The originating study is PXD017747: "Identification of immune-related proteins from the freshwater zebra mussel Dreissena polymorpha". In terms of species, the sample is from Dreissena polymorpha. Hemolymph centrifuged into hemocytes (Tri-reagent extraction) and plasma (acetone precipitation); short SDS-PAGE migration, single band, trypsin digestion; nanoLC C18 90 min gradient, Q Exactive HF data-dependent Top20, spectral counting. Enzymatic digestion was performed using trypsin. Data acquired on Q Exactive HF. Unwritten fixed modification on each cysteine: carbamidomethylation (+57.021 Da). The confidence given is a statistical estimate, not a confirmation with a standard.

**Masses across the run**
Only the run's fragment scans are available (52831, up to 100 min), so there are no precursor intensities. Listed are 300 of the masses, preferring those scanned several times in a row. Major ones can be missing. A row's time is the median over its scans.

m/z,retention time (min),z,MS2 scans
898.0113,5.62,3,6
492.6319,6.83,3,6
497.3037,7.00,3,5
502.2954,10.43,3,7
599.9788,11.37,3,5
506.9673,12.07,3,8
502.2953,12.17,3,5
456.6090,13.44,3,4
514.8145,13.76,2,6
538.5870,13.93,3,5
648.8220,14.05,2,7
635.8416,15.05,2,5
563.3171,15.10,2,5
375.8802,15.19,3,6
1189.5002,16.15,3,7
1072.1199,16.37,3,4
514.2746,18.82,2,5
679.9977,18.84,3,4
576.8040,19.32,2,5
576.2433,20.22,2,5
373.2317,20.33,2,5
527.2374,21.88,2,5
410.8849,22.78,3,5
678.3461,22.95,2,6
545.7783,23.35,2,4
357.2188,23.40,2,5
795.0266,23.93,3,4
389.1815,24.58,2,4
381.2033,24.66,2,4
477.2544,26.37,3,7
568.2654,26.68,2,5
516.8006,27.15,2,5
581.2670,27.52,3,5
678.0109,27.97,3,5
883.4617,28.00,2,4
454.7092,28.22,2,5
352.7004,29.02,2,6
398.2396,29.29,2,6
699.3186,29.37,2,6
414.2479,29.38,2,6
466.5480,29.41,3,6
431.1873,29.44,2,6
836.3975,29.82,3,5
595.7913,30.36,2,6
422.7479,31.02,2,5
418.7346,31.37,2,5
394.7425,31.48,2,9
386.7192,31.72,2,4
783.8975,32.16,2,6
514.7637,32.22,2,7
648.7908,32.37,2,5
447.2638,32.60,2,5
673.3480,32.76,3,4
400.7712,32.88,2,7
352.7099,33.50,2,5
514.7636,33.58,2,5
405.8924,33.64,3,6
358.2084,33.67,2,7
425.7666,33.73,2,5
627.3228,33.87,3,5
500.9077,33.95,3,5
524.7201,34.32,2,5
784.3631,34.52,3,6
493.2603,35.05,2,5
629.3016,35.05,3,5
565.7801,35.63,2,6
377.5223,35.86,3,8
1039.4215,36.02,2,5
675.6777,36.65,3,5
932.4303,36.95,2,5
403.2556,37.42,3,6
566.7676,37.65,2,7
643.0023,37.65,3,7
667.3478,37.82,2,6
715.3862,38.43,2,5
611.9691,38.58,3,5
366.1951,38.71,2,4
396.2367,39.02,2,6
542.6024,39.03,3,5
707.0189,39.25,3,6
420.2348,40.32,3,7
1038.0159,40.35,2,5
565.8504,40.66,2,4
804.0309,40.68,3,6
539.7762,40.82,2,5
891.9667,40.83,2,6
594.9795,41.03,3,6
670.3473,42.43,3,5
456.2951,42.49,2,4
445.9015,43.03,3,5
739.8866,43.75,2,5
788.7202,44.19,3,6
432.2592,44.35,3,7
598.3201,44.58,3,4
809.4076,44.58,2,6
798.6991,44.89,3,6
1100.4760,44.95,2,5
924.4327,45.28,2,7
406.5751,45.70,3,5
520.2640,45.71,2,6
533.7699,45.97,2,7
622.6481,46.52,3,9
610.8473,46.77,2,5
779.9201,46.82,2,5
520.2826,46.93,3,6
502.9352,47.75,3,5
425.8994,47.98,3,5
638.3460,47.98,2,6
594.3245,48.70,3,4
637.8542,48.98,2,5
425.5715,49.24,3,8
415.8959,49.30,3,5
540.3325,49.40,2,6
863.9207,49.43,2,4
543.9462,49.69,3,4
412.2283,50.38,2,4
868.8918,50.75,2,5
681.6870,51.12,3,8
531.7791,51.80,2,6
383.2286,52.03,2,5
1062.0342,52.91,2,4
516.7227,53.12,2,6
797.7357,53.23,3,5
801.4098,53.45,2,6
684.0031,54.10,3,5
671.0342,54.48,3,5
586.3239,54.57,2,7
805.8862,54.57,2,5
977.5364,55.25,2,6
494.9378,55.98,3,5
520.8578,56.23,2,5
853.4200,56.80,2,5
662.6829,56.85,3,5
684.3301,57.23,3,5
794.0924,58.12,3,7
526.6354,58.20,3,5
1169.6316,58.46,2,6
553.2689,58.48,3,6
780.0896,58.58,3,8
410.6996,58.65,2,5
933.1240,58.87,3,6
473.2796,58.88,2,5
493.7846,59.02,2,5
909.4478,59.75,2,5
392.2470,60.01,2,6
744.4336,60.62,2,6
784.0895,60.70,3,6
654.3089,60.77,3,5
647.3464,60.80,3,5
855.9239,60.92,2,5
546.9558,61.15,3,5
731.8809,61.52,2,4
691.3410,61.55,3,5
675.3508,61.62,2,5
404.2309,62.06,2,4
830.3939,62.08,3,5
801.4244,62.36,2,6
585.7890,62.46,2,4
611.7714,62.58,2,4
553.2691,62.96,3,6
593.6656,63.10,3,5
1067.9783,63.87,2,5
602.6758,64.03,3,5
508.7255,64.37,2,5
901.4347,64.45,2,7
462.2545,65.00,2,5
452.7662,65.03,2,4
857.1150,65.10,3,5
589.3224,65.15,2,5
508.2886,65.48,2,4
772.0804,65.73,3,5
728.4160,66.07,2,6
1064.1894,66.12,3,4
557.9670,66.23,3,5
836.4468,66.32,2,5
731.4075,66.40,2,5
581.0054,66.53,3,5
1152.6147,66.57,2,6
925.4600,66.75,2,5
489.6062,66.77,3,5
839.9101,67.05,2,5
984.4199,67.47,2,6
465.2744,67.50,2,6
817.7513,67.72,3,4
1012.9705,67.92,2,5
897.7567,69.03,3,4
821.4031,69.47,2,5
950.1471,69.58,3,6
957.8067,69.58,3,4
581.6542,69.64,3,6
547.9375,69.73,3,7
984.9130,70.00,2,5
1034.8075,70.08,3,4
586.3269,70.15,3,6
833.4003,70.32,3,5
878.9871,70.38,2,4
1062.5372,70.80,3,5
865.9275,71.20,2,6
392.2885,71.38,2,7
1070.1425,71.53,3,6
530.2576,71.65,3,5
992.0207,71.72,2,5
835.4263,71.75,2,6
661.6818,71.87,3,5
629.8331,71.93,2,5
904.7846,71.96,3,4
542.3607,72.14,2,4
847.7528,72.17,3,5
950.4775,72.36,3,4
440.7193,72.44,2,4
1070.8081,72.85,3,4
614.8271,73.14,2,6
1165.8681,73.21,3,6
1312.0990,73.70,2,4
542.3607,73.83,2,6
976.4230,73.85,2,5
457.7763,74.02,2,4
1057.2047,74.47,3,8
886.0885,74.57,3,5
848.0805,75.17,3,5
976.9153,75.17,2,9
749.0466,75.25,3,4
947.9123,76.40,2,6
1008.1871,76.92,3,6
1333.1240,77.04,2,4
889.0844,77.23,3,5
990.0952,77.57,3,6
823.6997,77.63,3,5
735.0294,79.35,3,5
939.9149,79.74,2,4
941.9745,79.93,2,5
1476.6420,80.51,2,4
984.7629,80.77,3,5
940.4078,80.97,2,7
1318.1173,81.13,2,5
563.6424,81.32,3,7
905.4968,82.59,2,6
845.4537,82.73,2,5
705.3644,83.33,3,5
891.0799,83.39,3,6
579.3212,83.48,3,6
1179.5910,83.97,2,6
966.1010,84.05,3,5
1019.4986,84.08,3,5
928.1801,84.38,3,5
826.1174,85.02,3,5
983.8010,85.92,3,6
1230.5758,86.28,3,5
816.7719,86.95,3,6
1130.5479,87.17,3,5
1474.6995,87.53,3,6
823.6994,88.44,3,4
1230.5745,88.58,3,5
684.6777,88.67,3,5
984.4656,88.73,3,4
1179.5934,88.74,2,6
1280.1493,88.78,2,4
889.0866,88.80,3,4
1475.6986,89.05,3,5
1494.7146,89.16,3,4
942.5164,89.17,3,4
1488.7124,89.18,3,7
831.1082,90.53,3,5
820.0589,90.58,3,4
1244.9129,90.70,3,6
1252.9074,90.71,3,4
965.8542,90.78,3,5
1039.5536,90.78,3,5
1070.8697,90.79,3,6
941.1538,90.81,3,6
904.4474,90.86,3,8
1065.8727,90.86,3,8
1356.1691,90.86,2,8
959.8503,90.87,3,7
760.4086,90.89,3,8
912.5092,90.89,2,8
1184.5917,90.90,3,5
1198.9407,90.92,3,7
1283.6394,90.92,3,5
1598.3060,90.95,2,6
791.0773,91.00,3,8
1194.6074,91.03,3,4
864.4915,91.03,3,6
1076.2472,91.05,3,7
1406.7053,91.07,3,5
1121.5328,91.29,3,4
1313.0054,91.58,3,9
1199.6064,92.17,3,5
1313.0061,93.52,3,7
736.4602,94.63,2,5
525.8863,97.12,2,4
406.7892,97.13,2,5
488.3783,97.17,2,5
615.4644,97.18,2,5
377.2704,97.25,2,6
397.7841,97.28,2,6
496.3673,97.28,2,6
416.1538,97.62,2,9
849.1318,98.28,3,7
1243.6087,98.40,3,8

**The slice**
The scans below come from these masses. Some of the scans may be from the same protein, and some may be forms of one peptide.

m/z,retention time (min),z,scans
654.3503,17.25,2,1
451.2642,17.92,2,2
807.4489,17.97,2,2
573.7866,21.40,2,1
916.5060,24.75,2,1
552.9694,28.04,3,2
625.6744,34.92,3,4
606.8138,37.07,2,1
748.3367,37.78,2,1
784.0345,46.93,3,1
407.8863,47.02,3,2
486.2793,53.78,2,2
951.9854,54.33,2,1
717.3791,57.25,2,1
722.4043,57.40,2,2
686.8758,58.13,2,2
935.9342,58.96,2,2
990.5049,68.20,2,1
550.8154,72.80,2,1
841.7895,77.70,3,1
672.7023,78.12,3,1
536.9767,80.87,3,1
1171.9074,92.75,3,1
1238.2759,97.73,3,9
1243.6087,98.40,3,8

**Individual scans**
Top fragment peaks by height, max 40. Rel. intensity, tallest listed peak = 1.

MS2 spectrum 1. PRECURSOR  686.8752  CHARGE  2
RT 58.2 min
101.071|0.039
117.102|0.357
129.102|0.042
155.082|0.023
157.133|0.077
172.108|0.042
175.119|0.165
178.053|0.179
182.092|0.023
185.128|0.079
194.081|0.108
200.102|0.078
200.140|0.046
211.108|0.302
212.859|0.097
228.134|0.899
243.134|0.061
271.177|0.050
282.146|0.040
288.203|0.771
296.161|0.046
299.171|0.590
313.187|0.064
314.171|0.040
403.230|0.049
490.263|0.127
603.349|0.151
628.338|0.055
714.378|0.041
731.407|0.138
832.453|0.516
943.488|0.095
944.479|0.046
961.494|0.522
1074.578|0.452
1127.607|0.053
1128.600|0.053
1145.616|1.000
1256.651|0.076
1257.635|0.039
Assignments: y1 175.119; y2 288.203; y3 403.230; y4 490.263; y5 603.349; y6 731.407; y7 832.453; y8 961.494; y9 1074.578; y10 1145.616; b2 228.134; b3 299.171; y6-17 714.378; y8-18 943.488; y10-18 1127.607; y11-17 1256.651; y11-18^2 628.338; b2-17 211.108; b3-17 282.146; a2 200.140; a3 271.177; int. AL-28 157.133; int. QA-28 172.108; int. AL 185.128; int. QA 200.102; int. LE 243.134; int. ALE-18 296.161; int. QAL 313.187; int. ALE 314.171; imm Q 101.071; y10-18 M+1 1128.600
Leading candidate: VQALETQLSDLR
Estimated confidence: 0.99
Source protein: Microtubule-associated protein RP/EB family member 1 (DPMN_155014, A0A9D4J7I1)

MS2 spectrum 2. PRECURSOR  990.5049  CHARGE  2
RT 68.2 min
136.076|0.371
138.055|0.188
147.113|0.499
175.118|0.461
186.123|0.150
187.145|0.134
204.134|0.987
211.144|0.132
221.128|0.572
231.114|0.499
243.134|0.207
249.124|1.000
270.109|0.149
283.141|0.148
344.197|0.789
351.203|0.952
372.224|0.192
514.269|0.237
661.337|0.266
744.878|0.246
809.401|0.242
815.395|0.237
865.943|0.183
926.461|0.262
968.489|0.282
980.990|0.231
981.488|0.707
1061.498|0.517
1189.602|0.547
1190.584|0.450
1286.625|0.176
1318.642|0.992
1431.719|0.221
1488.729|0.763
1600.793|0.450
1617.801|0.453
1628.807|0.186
Assignments: y1 147.113; y2 204.134; y3 351.203; y4 514.269; y5 661.337; y8 1061.498; y9 1189.602; y11 1431.719; y12 1488.729; y12^2 744.878; y13 1617.801; y13^2 809.401; y14^2 865.943; b2 249.124; b11 1318.642; b13 1628.807; y2-18 186.123; y13-17 1600.793; b2-18 231.114; b3-18 344.197; a2 221.128; p-18^2 980.990; p-17^2 981.488; int. IE 243.134; imm Y 136.076
Leading candidate: FTIEGLEKERDFYFGK via the M+1 peak
Estimated confidence: 0.99
Source protein: Microtubule-associated protein RP/EB family member 1 (DPMN_155014, A0A9D4J7I1)

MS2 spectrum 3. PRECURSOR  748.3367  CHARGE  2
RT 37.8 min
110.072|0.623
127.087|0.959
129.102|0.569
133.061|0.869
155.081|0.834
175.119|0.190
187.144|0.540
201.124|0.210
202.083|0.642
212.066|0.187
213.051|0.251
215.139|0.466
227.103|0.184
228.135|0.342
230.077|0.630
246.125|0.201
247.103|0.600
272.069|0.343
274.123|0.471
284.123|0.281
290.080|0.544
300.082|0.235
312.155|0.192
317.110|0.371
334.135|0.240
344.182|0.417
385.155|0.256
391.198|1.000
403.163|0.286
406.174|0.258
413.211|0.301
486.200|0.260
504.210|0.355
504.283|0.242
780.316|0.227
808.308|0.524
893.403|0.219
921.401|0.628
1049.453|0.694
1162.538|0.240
Assignments: y1 133.061; y2 247.103; y3 334.135; y7^2 413.211; b2 155.081; b3 284.123; b7 808.308; b8 921.401; b9 1049.453; b10 1162.538; y2-17 230.077; y3-17 317.110; a2 127.087; a7 780.316; a8 893.403; int. LS 201.124; int. SN 202.083; int. PE 227.103; imm H 110.072
Leading candidate: GPEEEEHIQLSNN
Estimated confidence: 0.99
Source protein: Cytochrome b561 domain-containing protein (DPMN_063238, A0A9D4CA48)

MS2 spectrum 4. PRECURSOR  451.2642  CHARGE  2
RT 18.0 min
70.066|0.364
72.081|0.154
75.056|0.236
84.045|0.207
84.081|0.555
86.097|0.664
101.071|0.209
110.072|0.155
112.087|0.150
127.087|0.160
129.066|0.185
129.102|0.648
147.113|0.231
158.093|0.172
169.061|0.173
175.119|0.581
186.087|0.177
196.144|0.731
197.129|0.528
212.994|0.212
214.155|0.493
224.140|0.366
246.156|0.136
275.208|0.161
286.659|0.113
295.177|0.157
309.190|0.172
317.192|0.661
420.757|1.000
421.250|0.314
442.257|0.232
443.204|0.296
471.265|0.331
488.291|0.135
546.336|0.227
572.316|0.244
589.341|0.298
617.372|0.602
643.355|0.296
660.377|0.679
Assignments: y1 175.119; y2 246.156; y3 317.192; y4 488.291; y5 589.341; y5^2 295.177; y6 660.377; y1-17 158.093; y4-17 471.265; y5-17 572.316; y5-17^2 286.659; y6-17 643.355; b2-18 224.140; a1 101.071; a2 214.155; p-18^2 442.257; imm Q-17 84.045; imm L/I 86.097; imm R-17 112.087
Leading candidate: QLATK(+43.01)AAR
Estimated confidence: 0.90
Source protein: Histone H3 (DPMN_003385, A0A9D4IEX5)

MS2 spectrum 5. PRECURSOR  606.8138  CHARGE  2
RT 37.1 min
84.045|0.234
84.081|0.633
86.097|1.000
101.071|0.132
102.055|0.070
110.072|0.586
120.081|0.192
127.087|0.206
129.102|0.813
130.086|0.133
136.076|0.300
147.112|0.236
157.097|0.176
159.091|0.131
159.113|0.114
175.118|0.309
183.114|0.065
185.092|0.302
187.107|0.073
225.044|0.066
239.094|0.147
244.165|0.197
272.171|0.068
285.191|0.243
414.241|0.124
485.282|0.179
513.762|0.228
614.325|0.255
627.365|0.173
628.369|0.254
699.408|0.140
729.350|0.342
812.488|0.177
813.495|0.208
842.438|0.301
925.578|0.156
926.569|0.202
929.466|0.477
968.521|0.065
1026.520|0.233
Assignments: y1 175.118; y2 272.171; y4 414.241; y5 485.282; y6 614.325; y7 729.350; y8 842.438; y9 929.466; y10 1026.520; y10^2 513.762; b2 187.107; a2 159.113; imm E-18 84.045; imm L/I 86.097; imm E 102.055
Leading candidate: VSPSLDEAAAPR
Estimated confidence: 0.99
Source protein: Uncharacterized protein (DPMN_065974, A0A9D3YWF6)

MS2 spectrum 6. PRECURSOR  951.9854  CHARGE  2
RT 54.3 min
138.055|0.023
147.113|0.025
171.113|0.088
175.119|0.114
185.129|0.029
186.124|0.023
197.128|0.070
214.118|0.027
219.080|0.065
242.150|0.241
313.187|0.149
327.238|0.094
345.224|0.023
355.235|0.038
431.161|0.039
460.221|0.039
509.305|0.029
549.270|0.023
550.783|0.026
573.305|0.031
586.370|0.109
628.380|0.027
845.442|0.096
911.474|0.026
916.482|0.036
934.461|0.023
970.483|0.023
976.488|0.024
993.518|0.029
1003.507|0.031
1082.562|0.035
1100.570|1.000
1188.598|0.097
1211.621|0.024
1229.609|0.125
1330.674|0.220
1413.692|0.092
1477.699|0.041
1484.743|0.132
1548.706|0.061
Assignments: y1 175.119; y3 345.224; y5 586.370; y8 845.442; y9 916.482; y10 1003.507; y11 1100.570; y11^2 550.783; y12 1229.609; y13 1330.674; y14 1477.699; y15 1548.706; b2 171.113; b3 242.150; b4 355.235; b6 573.305; y11-18 1082.562; y12-18 1211.621; y14-64 1413.692; b6-64 509.305; a4 327.238; int. AI 185.129; int. AM(+15.99) 219.080; int. GAIA 313.187
Leading candidate: IGAIAM(+15.99)TEPSAGSDLQGIR
Estimated confidence: 0.99
Source protein: Long-chain specific acyl-CoA dehydrogenase, mitochondrial (DPMN_077922, A0A9D3YPJ5)

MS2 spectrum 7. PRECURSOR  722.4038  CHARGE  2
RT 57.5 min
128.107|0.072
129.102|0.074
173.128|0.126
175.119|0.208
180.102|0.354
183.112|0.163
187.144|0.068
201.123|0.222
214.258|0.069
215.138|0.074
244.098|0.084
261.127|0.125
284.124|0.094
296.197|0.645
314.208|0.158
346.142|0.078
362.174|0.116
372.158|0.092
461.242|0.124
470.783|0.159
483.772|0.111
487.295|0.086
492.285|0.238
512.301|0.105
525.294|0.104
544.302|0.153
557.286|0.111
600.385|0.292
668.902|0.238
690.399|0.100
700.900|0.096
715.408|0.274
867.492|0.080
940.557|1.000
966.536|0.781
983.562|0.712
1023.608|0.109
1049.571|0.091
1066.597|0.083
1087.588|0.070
Assignments: y1 175.119; y4 487.295; y5 600.385; y6 715.408; y8 983.562; y8^2 492.285; b2 201.123; b3 314.208; b4 461.242; y8-17 966.536; y8-17^2 483.772; y9-64 1066.597; y9-17^2 557.286; b2-18 183.112; b3-18 296.197; a2 173.128; p-64^2 690.399; int. TI-28 187.144; int. TI 215.138; int. IM(+15.99) 261.127; int. TIM(+15.99) 362.174
Leading candidate: VTIM(+15.99)PK(+43.01)DIQLAR
Estimated confidence: 0.90
Source protein: Histone H3 (DPMN_003385, A0A9D4IEX5)

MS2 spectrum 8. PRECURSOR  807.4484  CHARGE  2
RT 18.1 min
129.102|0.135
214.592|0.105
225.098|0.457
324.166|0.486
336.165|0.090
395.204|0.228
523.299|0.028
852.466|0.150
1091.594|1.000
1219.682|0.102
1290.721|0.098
Assignments: y9 852.466; y12 1091.594; y13 1219.682; y14 1290.721; b2 225.098; b3 324.166; b4 395.204; b5 523.299
Leading candidate: SHVAKPAAPAAPAAAQR
Estimated confidence: 0.90
Source protein: Microtubule-associated protein RP/EB family member 1 (DPMN_155014, A0A9D4J7I1)

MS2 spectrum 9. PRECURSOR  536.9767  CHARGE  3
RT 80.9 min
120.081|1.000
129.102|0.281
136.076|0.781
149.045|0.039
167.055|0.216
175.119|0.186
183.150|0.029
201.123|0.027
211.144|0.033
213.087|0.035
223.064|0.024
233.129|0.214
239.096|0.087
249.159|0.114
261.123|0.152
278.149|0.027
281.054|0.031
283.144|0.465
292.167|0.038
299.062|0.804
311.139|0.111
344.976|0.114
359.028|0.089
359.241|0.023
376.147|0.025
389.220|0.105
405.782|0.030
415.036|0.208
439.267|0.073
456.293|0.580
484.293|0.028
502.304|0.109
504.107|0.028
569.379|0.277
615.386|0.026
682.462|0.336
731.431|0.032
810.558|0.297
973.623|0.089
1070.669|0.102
Assignments: y1 175.119; y3 359.241; y4 456.293; y5 569.379; y6 682.462; y7 810.558; y7^2 405.782; y8 973.623; y9 1070.669; y12^2 731.431; b2 311.139; y4-17 439.267; a2 283.144; int. LP-28 183.150; int. LP 211.144; int. DP 213.087; int. PY-28 233.129; int. PY 261.123; int. YK 292.167; int. PYK 389.220; int. PYKL 502.304; int. PYKLL 615.386; imm F 120.081; imm Y 136.076
Leading candidate: FYIDPYKLLPLAR
Estimated confidence: 0.99
Source protein: H/ACA ribonucleoprotein complex subunit (DPMN_036703, A0A9D4MBB8)

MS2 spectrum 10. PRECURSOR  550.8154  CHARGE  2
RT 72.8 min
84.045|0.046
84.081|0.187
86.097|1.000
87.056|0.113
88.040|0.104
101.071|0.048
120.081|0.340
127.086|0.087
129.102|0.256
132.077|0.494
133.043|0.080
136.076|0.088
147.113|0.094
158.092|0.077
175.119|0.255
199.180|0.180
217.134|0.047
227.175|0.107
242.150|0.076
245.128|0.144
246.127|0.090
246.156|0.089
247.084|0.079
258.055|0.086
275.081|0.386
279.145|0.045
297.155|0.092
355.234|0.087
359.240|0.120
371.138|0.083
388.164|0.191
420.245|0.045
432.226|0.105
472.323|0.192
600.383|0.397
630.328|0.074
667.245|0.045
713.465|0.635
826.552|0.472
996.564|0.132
Assignments: y1 175.119; y2 246.156; y3 359.240; y4 472.323; y5 600.383; y6 713.465; y7 826.552; b2 275.081; b3 388.164; y1-17 158.092; b2-17 258.055; b3-17 371.138; a1 87.056; a2 247.084; int. LL-28 199.180; int. LL 227.175; int. LQ 242.150; int. LLQ 355.234; imm Q-17 84.045; imm L/I 86.097; imm Q 101.071; imm C(cam) 133.043
Leading candidate: NCLLQILAR
Estimated confidence: 0.99
Source protein: PH domain-containing protein (DPMN_073221, A0A9D4HCZ6)

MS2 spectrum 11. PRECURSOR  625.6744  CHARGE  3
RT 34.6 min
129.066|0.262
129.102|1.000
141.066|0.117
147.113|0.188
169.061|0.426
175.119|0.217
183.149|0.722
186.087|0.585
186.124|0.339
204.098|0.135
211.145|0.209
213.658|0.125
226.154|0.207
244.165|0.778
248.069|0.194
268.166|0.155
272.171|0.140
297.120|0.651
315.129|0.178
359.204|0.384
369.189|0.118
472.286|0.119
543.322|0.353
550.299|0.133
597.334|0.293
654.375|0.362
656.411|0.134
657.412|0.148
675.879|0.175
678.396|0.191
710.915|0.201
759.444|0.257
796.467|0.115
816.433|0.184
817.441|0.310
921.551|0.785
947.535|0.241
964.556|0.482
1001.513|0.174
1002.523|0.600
Assignments: nothing assigned
Leading candidate: unassigned

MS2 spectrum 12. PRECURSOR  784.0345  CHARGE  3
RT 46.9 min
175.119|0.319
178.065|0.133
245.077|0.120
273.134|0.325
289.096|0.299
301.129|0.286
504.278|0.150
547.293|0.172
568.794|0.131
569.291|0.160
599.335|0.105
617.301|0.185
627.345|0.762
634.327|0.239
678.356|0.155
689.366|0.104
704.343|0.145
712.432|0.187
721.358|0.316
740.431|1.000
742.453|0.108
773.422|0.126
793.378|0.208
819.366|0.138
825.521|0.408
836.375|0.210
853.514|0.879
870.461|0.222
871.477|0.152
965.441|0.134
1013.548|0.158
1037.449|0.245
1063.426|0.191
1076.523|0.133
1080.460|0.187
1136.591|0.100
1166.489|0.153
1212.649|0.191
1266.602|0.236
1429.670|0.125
Assignments: y1 175.119; y4 547.293; y5 634.327; y6 721.358; y9 1080.460; b5 627.345; b6 740.431; b7 853.514; b8 1013.548; y5-17 617.301; y7-17 819.366; y9-17 1063.426; a6 712.432; a7 825.521; int. ED 245.077; int. CQ 289.096
Leading candidate: LRDIEIICQEDEDSSSNK(+43.01)R
Estimated confidence: 0.90
Source protein: Microtubule-associated protein RP/EB family member 1 (DPMN_155014, A0A9D4J7I1)

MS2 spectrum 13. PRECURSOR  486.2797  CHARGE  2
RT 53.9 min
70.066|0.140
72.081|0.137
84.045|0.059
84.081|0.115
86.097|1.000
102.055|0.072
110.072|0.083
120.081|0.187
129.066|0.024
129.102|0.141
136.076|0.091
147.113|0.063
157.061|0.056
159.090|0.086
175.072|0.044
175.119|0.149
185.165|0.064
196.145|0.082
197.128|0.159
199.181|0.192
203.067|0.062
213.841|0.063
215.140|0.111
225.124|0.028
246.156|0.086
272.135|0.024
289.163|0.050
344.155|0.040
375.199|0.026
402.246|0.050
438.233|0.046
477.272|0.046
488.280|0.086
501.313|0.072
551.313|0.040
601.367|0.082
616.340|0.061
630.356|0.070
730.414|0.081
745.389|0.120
Assignments: y1 175.119; y2 246.156; y3 375.199; y4 488.280; y5 601.367; y6 730.414; b2-17 225.124; p-18^2 477.272; imm E-18 84.045; imm L/I 86.097; imm E 102.055
Leading candidate: QLELLEAR
Estimated confidence: 0.98
Source protein: ATPase V1 complex subunit H C-terminal domain-containing protein (DPMN_183171, A0A9D4I3D5)

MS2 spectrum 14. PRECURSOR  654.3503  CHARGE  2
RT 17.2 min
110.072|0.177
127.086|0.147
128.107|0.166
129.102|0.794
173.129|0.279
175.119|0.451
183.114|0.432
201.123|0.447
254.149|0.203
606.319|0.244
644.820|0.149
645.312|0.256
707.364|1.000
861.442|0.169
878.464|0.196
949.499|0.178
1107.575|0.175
Assignments: y1 175.119; y5 606.319; y6 707.364; y7 878.464; y8 949.499; y10 1107.575; b2 201.123; y7-17 861.442; b2-18 183.114; b3-18 254.149; a2 173.129
Leading candidate: VTASAK(+43.01)TTTTQR
Estimated confidence: 0.90
Source protein: Microtubule-associated protein RP/EB family member 1 (DPMN_155014, A0A9D4J7I1)

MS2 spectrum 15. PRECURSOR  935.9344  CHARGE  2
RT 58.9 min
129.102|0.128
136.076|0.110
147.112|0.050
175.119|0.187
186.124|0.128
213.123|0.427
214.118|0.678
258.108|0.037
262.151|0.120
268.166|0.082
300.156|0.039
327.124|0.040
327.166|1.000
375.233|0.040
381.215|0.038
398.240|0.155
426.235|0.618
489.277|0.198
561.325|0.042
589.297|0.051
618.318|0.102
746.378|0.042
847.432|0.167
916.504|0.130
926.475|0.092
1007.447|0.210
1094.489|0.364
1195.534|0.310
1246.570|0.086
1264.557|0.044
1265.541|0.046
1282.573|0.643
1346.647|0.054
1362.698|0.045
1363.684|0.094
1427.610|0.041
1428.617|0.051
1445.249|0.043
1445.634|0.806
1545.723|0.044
Assignments: y1 175.119; y2 262.151; y3 375.233; y4 489.277; y5 618.318; y6 746.378; y7 847.432; y8 1007.447; y9 1094.489; y10 1195.534; y11 1282.573; y12 1445.634; b2 213.123; b3 327.166; b4 426.235; b5 589.297; y11-18 1264.557; y11-17 1265.541; y12-18 1427.610; y12-17 1428.617; a4 398.240; int. VN-28 186.124; int. VN 214.118; int. QE 258.108; imm Y 136.076
Leading candidate: (+42.01)-AVNVYSTSCTQENLSR
Estimated confidence: 0.99
Source protein: Microtubule-associated protein RP/EB family member 1 (DPMN_155014, A0A9D4J7I1)

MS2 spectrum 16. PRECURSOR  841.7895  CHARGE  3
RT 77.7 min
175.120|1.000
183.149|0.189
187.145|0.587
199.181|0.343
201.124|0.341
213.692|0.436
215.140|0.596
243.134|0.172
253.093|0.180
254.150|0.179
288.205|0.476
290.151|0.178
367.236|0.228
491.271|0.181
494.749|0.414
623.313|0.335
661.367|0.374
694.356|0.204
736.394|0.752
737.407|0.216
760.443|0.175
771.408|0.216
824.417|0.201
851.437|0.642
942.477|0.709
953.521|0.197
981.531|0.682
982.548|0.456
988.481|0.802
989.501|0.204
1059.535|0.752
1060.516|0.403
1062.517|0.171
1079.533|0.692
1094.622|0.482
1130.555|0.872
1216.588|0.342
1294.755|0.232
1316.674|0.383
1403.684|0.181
Assignments: y1 175.120; y5 623.313; y6 736.394; y7 851.437; y8 988.481; y8^2 494.749; y9 1059.535; y10 1130.555; y12 1316.674; b7 771.408; b9 981.531; b9^2 491.271; b10 1094.622; b12 1294.755; a2 199.181; int. LS 201.124; int. LE-28 215.140; int. LE 243.134; int. HD 253.093
Leading candidate: LLEGSRDPLILSVAAHDIGEYVR
Estimated confidence: 0.98
Source protein: ATPase V1 complex subunit H C-terminal domain-containing protein (DPMN_183171, A0A9D4I3D5)

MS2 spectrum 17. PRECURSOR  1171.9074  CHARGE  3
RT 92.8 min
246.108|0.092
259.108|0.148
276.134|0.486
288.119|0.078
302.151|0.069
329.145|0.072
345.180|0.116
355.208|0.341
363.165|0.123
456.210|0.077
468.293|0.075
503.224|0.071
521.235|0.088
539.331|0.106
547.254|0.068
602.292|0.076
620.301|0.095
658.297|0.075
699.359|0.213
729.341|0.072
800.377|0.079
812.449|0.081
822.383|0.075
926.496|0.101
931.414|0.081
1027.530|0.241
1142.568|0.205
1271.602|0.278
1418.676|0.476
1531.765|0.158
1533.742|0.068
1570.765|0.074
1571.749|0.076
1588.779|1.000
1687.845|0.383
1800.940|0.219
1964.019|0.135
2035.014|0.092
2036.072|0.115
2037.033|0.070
Assignments: y3 355.208; y4 468.293; y5 539.331; y6 699.359; y7 812.449; y8 926.496; y9 1027.530; y10 1142.568; y11 1271.602; y12 1418.676; y13 1531.765; y14 1588.779; y15 1687.845; y16 1800.940; y17 1964.019; y18 2035.014; b2 276.134; b3 363.165; b5 521.235; b6 620.301; b8 822.383; y14-18 1570.765; y14-17 1571.749; b2-17 259.108; b5-18 503.224; b6-18 602.292; int. SSA 246.108; int. EAS 288.119; int. AVM 302.151; int. QEA 329.145
Leading candidate: FQSSAVMALQEASEAYLVGLFEDTNLCAIHAK
Estimated confidence: 0.99
Source protein: Histone H3 (DPMN_003385, A0A9D4IEX5)

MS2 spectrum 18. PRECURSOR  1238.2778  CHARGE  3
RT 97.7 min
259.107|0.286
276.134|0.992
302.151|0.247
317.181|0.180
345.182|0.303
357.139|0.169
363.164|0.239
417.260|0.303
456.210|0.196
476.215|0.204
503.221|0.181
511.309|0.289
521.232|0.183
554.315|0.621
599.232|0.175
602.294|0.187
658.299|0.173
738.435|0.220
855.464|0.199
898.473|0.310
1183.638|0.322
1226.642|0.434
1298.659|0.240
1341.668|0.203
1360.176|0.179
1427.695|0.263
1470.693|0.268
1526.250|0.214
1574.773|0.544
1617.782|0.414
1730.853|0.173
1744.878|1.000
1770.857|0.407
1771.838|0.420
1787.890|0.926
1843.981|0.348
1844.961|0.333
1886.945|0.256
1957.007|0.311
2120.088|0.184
Assignments: y3 417.260; y4 554.315; y6 738.435; y7 898.473; y10 1226.642; y11 1341.668; y12 1470.693; y13 1617.782; y14 1730.853; y15 1787.890; y16 1886.945; b2 276.134; b3 363.164; b5 521.232; y15-17 1770.857; b2-17 259.107; b5-18 503.221; b6-18 602.294; int. AVM 302.151
Leading candidate: FQSSAVMALQEASEAYLVGLFEDTNLCAIHAK(+43.01)R
Estimated confidence: 0.40
Next best: something else, probability 0.60
Source protein: Histone H3 (DPMN_003385, A0A9D4IEX5), if the peptide is right

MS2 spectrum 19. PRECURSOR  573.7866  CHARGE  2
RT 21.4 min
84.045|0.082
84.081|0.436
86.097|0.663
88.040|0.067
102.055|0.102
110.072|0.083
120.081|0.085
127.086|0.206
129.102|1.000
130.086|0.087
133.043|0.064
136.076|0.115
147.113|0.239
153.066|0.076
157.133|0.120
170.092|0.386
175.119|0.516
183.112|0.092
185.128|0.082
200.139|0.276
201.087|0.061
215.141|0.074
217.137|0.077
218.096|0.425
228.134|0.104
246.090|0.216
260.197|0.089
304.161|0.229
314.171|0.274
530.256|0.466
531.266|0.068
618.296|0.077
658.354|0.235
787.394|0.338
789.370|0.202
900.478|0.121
Assignments: y1 175.119; y2 304.161; y4 530.256; y5 658.354; y6 787.394; y7 900.478; b2 246.090; a2 218.096; imm E-18 84.045; imm K-17 84.081; imm L/I 86.097; imm E 102.055
Leading candidate: NMLEKPEER via the M+1 peak
Estimated confidence: 0.99
Source protein: ATPase V1 complex subunit H C-terminal domain-containing protein (DPMN_183171, A0A9D4I3D5)

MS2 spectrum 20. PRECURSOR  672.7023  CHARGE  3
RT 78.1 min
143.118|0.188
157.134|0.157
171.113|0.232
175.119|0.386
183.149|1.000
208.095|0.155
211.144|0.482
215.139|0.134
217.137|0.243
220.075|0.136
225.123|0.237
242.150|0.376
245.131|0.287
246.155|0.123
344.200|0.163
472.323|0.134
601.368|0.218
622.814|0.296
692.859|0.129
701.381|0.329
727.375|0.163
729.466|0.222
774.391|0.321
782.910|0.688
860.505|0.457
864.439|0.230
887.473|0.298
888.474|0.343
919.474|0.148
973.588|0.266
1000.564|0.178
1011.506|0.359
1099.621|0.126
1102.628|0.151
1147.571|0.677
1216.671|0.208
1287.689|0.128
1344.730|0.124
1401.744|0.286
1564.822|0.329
Assignments: y1 175.119; y2 246.155; y4 472.323; y5 601.368; y6 729.466; y7 860.505; y8 973.588; y9 1102.628; y10 1216.671; y11 1287.689; y12 1344.730; y13 1401.744; y13^2 701.381; y14 1564.822; y14^2 782.910; b2 242.150; y13-17^2 692.859; y14-17^2 774.391; b2-17 225.123; int. PI-28 183.149; int. PI 211.144; int. IM-28 217.137; int. IM 245.131
Leading candidate: LQPIYGGANEIMKELIAR
Estimated confidence: 0.99
Source protein: Long-chain specific acyl-CoA dehydrogenase, mitochondrial (DPMN_077922, A0A9D3YPJ5)

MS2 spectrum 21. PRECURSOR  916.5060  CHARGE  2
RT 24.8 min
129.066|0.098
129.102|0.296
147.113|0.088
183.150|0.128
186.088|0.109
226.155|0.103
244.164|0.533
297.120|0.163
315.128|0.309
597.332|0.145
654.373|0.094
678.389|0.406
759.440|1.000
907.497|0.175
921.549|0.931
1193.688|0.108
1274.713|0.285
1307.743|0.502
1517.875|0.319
Assignments: y1 147.113; y2 244.164; y10 921.549; y13 1193.688; y15 1307.743; y15^2 654.373; y17 1517.875; y17^2 759.440; b3 315.128; y1-18 129.102; y2-18 226.155; b3-18 297.120; p-18^2 907.497; int. AG 129.066; int. GQ 186.088
Leading candidate: EGQPLGGSGKPAGPGGLKPK
Estimated confidence: 0.90
Source protein: Microtubule-associated protein RP/EB family member 1 (DPMN_155014, A0A9D4J7I1)

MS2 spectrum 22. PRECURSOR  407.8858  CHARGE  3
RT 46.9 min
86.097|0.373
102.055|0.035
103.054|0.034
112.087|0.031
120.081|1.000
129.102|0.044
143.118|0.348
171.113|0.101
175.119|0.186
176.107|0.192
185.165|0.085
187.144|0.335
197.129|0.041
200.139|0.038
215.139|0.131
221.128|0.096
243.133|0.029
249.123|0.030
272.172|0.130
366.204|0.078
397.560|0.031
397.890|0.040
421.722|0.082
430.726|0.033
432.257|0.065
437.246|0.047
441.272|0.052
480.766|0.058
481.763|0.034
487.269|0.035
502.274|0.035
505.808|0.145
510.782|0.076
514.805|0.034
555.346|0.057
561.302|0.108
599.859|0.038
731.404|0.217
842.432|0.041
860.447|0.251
Assignments: y1 175.119; y3 432.257; y4 561.302; y6 731.404; y6^2 366.204; y7 860.447; y7^2 430.726; y8^2 487.269; b2 249.123; y7-18 842.432; y7-18^2 421.722; a2 221.128; int. GL-28 143.118; int. GL 171.113; int. TI-28 187.144; int. TI-18 197.129; int. TI 215.139; int. IE 243.133; imm L/I 86.097; imm E 102.055; imm R-17 112.087; imm F 120.081
Leading candidate: FTIEGLEKER
Estimated confidence: 0.99
Source protein: Microtubule-associated protein RP/EB family member 1 (DPMN_155014, A0A9D4J7I1)

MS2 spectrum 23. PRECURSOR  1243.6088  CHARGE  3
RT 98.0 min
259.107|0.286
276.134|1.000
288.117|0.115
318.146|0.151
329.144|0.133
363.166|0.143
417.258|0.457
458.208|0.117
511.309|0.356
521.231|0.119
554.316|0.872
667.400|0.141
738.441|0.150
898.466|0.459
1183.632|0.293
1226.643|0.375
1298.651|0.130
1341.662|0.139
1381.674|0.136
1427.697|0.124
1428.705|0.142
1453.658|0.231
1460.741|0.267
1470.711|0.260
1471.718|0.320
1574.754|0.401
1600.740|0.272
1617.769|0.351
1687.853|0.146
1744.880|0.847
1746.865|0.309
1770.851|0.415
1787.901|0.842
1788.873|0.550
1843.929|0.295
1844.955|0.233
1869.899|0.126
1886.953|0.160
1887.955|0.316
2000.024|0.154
Assignments: y3 417.258; y4 554.316; y5 667.400; y6 738.441; y7 898.466; y10 1226.643; y11 1341.662; y12 1470.711; y13 1617.769; y16 1886.953; y17 2000.024; b2 276.134; b3 363.166; b5 521.231; y13-17 1600.740; y15-17 1770.851; b2-17 259.107; int. EAS 288.117; int. AVM(+15.99) 318.146; int. QEA 329.144; y12 M+1 1471.718; y16 M+1 1887.955
Leading candidate: FQSSAVM(+15.99)ALQEASEAYLVGLFEDTNLCAIHAK(+43.01)R
Estimated confidence: 0.40
Next best: something else, probability 0.60
Source protein: Histone H3 (DPMN_003385, A0A9D4IEX5), if the peptide is right

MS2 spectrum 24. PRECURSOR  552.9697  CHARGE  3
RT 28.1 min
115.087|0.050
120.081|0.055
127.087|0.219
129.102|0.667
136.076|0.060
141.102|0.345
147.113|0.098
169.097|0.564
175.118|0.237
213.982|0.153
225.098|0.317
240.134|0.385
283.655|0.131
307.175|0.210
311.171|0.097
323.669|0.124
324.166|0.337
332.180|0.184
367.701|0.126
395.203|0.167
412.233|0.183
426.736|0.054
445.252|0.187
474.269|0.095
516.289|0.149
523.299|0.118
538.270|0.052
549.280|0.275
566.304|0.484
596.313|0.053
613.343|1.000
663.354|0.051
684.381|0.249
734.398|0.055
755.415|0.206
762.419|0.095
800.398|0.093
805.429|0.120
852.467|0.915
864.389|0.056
Compared with scan 8, the neutral mass is about 43.01 Da heavier. Recurring here: that scan's b2, b3, b4 and y9. Moved by the same mass: scan 8's b5 to 566.304.
Assignments: y1 175.118; y4 445.252; y5 516.289; y6 613.343; y6^2 307.175; y7 684.381; y8 755.415; y9 852.467; y9^2 426.736; b2 225.098; b3 324.166; b4 395.203; b5 566.304; b5^2 283.655; b6 663.354; b6^2 332.180; b7 734.398; b7^2 367.701; b8 805.429; y6-17 596.313; b5-17 549.280; b6-17^2 323.669; int. PA-28 141.102; int. PA 169.097; int. PAA 240.134; int. AAPA 311.171
Leading candidate: SHVAK(+43.01)PAAPAAPAAAQR
Estimated confidence: 0.90
Source protein: Microtubule-associated protein RP/EB family member 1 (DPMN_155014, A0A9D4J7I1)

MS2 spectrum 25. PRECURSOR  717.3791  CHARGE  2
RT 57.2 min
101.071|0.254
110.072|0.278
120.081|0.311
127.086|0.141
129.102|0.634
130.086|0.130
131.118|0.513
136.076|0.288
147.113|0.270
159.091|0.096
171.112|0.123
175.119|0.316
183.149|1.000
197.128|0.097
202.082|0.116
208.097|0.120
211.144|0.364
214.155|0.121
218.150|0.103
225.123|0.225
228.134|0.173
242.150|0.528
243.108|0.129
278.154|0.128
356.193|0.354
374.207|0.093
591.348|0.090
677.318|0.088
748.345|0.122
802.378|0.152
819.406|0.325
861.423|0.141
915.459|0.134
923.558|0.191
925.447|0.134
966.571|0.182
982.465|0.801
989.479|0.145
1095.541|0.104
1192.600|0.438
Compared with scan 20, this peptide measures about 582.34 Da lighter. Shared peaks include that scan's b2. Shifted by that mass: scan 20's y13 to 819.406 (y8 here), y14 to 982.465 (y9 here).
Assignments: y1 147.113; y2 278.154; y8 819.406; y9 982.465; y10 1095.541; y11 1192.600; b2 242.150; y1-18 129.102; y1-17 130.086; y3-17 374.207; y8-17 802.378; b2-17 225.123; a2 214.155; int. GAN 243.108; imm Q 101.071; imm Y 136.076
Leading candidate: LQPIYGGANEIMK
Estimated confidence: 0.99
Source protein: Long-chain specific acyl-CoA dehydrogenase, mitochondrial (DPMN_077922, A0A9D3YPJ5)

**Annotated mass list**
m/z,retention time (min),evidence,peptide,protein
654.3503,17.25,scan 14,VTASAK(+43.01)TTTTQR,Microtubule-associated protein RP/EB family member 1 (A0A9D4J7I1)
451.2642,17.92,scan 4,QLATK(+43.01)AAR,Histone H3 (A0A9D4IEX5)
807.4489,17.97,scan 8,SHVAKPAAPAAPAAAQR,Microtubule-associated protein RP/EB family member 1 (A0A9D4J7I1)
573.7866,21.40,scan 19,NMLEKPEER via the M+1 peak,ATPase V1 complex subunit H C-terminal domain-containing protein (A0A9D4I3D5)
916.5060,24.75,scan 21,EGQPLGGSGKPAGPGGLKPK,Microtubule-associated protein RP/EB family member 1 (A0A9D4J7I1)
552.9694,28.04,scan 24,SHVAK(+43.01)PAAPAAPAAAQR,Microtubule-associated protein RP/EB family member 1 (A0A9D4J7I1)
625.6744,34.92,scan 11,unassigned,-
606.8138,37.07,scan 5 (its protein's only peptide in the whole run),VSPSLDEAAAPR,Uncharacterized protein (A0A9D3YWF6) (rests on one peptide)
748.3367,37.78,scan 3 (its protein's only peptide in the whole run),GPEEEEHIQLSNN,Cytochrome b561 domain-containing protein (A0A9D4CA48) (rests on one peptide)
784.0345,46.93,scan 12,LRDIEIICQEDEDSSSNK(+43.01)R,Microtubule-associated protein RP/EB family member 1 (A0A9D4J7I1)
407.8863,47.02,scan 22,FTIEGLEKER,Microtubule-associated protein RP/EB family member 1 (A0A9D4J7I1)
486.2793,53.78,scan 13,QLELLEAR,ATPase V1 complex subunit H C-terminal domain-containing protein (A0A9D4I3D5)
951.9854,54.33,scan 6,IGAIAM(+15.99)TEPSAGSDLQGIR,"Long-chain specific acyl-CoA dehydrogenase, mitochondrial (A0A9D3YPJ5)"
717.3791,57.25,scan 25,LQPIYGGANEIMK,"Long-chain specific acyl-CoA dehydrogenase, mitochondrial (A0A9D3YPJ5)"
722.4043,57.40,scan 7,VTIM(+15.99)PK(+43.01)DIQLAR,Histone H3 (A0A9D4IEX5)
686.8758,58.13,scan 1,VQALETQLSDLR,Microtubule-associated protein RP/EB family member 1 (A0A9D4J7I1)
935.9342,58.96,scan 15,(+42.01)-AVNVYSTSCTQENLSR,Microtubule-associated protein RP/EB family member 1 (A0A9D4J7I1)
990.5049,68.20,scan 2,FTIEGLEKERDFYFGK via the M+1 peak,Microtubule-associated protein RP/EB family member 1 (A0A9D4J7I1)
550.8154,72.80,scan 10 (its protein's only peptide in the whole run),NCLLQILAR,PH domain-containing protein (A0A9D4HCZ6) (rests on one peptide)
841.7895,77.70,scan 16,LLEGSRDPLILSVAAHDIGEYVR,ATPase V1 complex subunit H C-terminal domain-containing protein (A0A9D4I3D5)
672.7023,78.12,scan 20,LQPIYGGANEIMKELIAR,"Long-chain specific acyl-CoA dehydrogenase, mitochondrial (A0A9D3YPJ5)"
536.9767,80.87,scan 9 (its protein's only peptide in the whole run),FYIDPYKLLPLAR,H/ACA ribonucleoprotein complex subunit (A0A9D4MBB8) (rests on one peptide)
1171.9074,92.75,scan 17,FQSSAVMALQEASEAYLVGLFEDTNLCAIHAK,Histone H3 (A0A9D4IEX5)
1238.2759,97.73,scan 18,FQSSAVMALQEASEAYLVGLFEDTNLCAIHAK(+43.01)R (only a guess),"Histone H3 (A0A9D4IEX5), if the peptide is right"
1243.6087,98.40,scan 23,FQSSAVM(+15.99)ALQEASEAYLVGLFEDTNLCAIHAK(+43.01)R (only a guess),"Histone H3 (A0A9D4IEX5), if the peptide is right"

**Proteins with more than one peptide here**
- Scans 1, 2, 8, 12, 14, 15, 21, 22 and 24: 8 peptides of Microtubule-associated protein RP/EB family member 1 (DPMN_155014, A0A9D4J7I1). These scans cover residues 2-17, 131-179 and 209-255 of its 282 residues.
- Scans 4, 7 and 17: 3 peptides of Histone H3 (DPMN_003385, A0A9D4IEX5). These scans cover residues 20-27, 85-116 and 118-129 of its 136 residues. Scans 18 and 23 may belong here too.
- Scans 6, 20 and 25: 3 peptides of Long-chain specific acyl-CoA dehydrogenase, mitochondrial (DPMN_077922, A0A9D3YPJ5). These scans cover residues 163-181 and 403-420 of its 425 residues.
- Scans 13, 16 and 19: 3 peptides of ATPase V1 complex subunit H C-terminal domain-containing protein (DPMN_183171, A0A9D4I3D5). These scans cover residues 344-352, 370-377 and 450-472 of its 540 residues.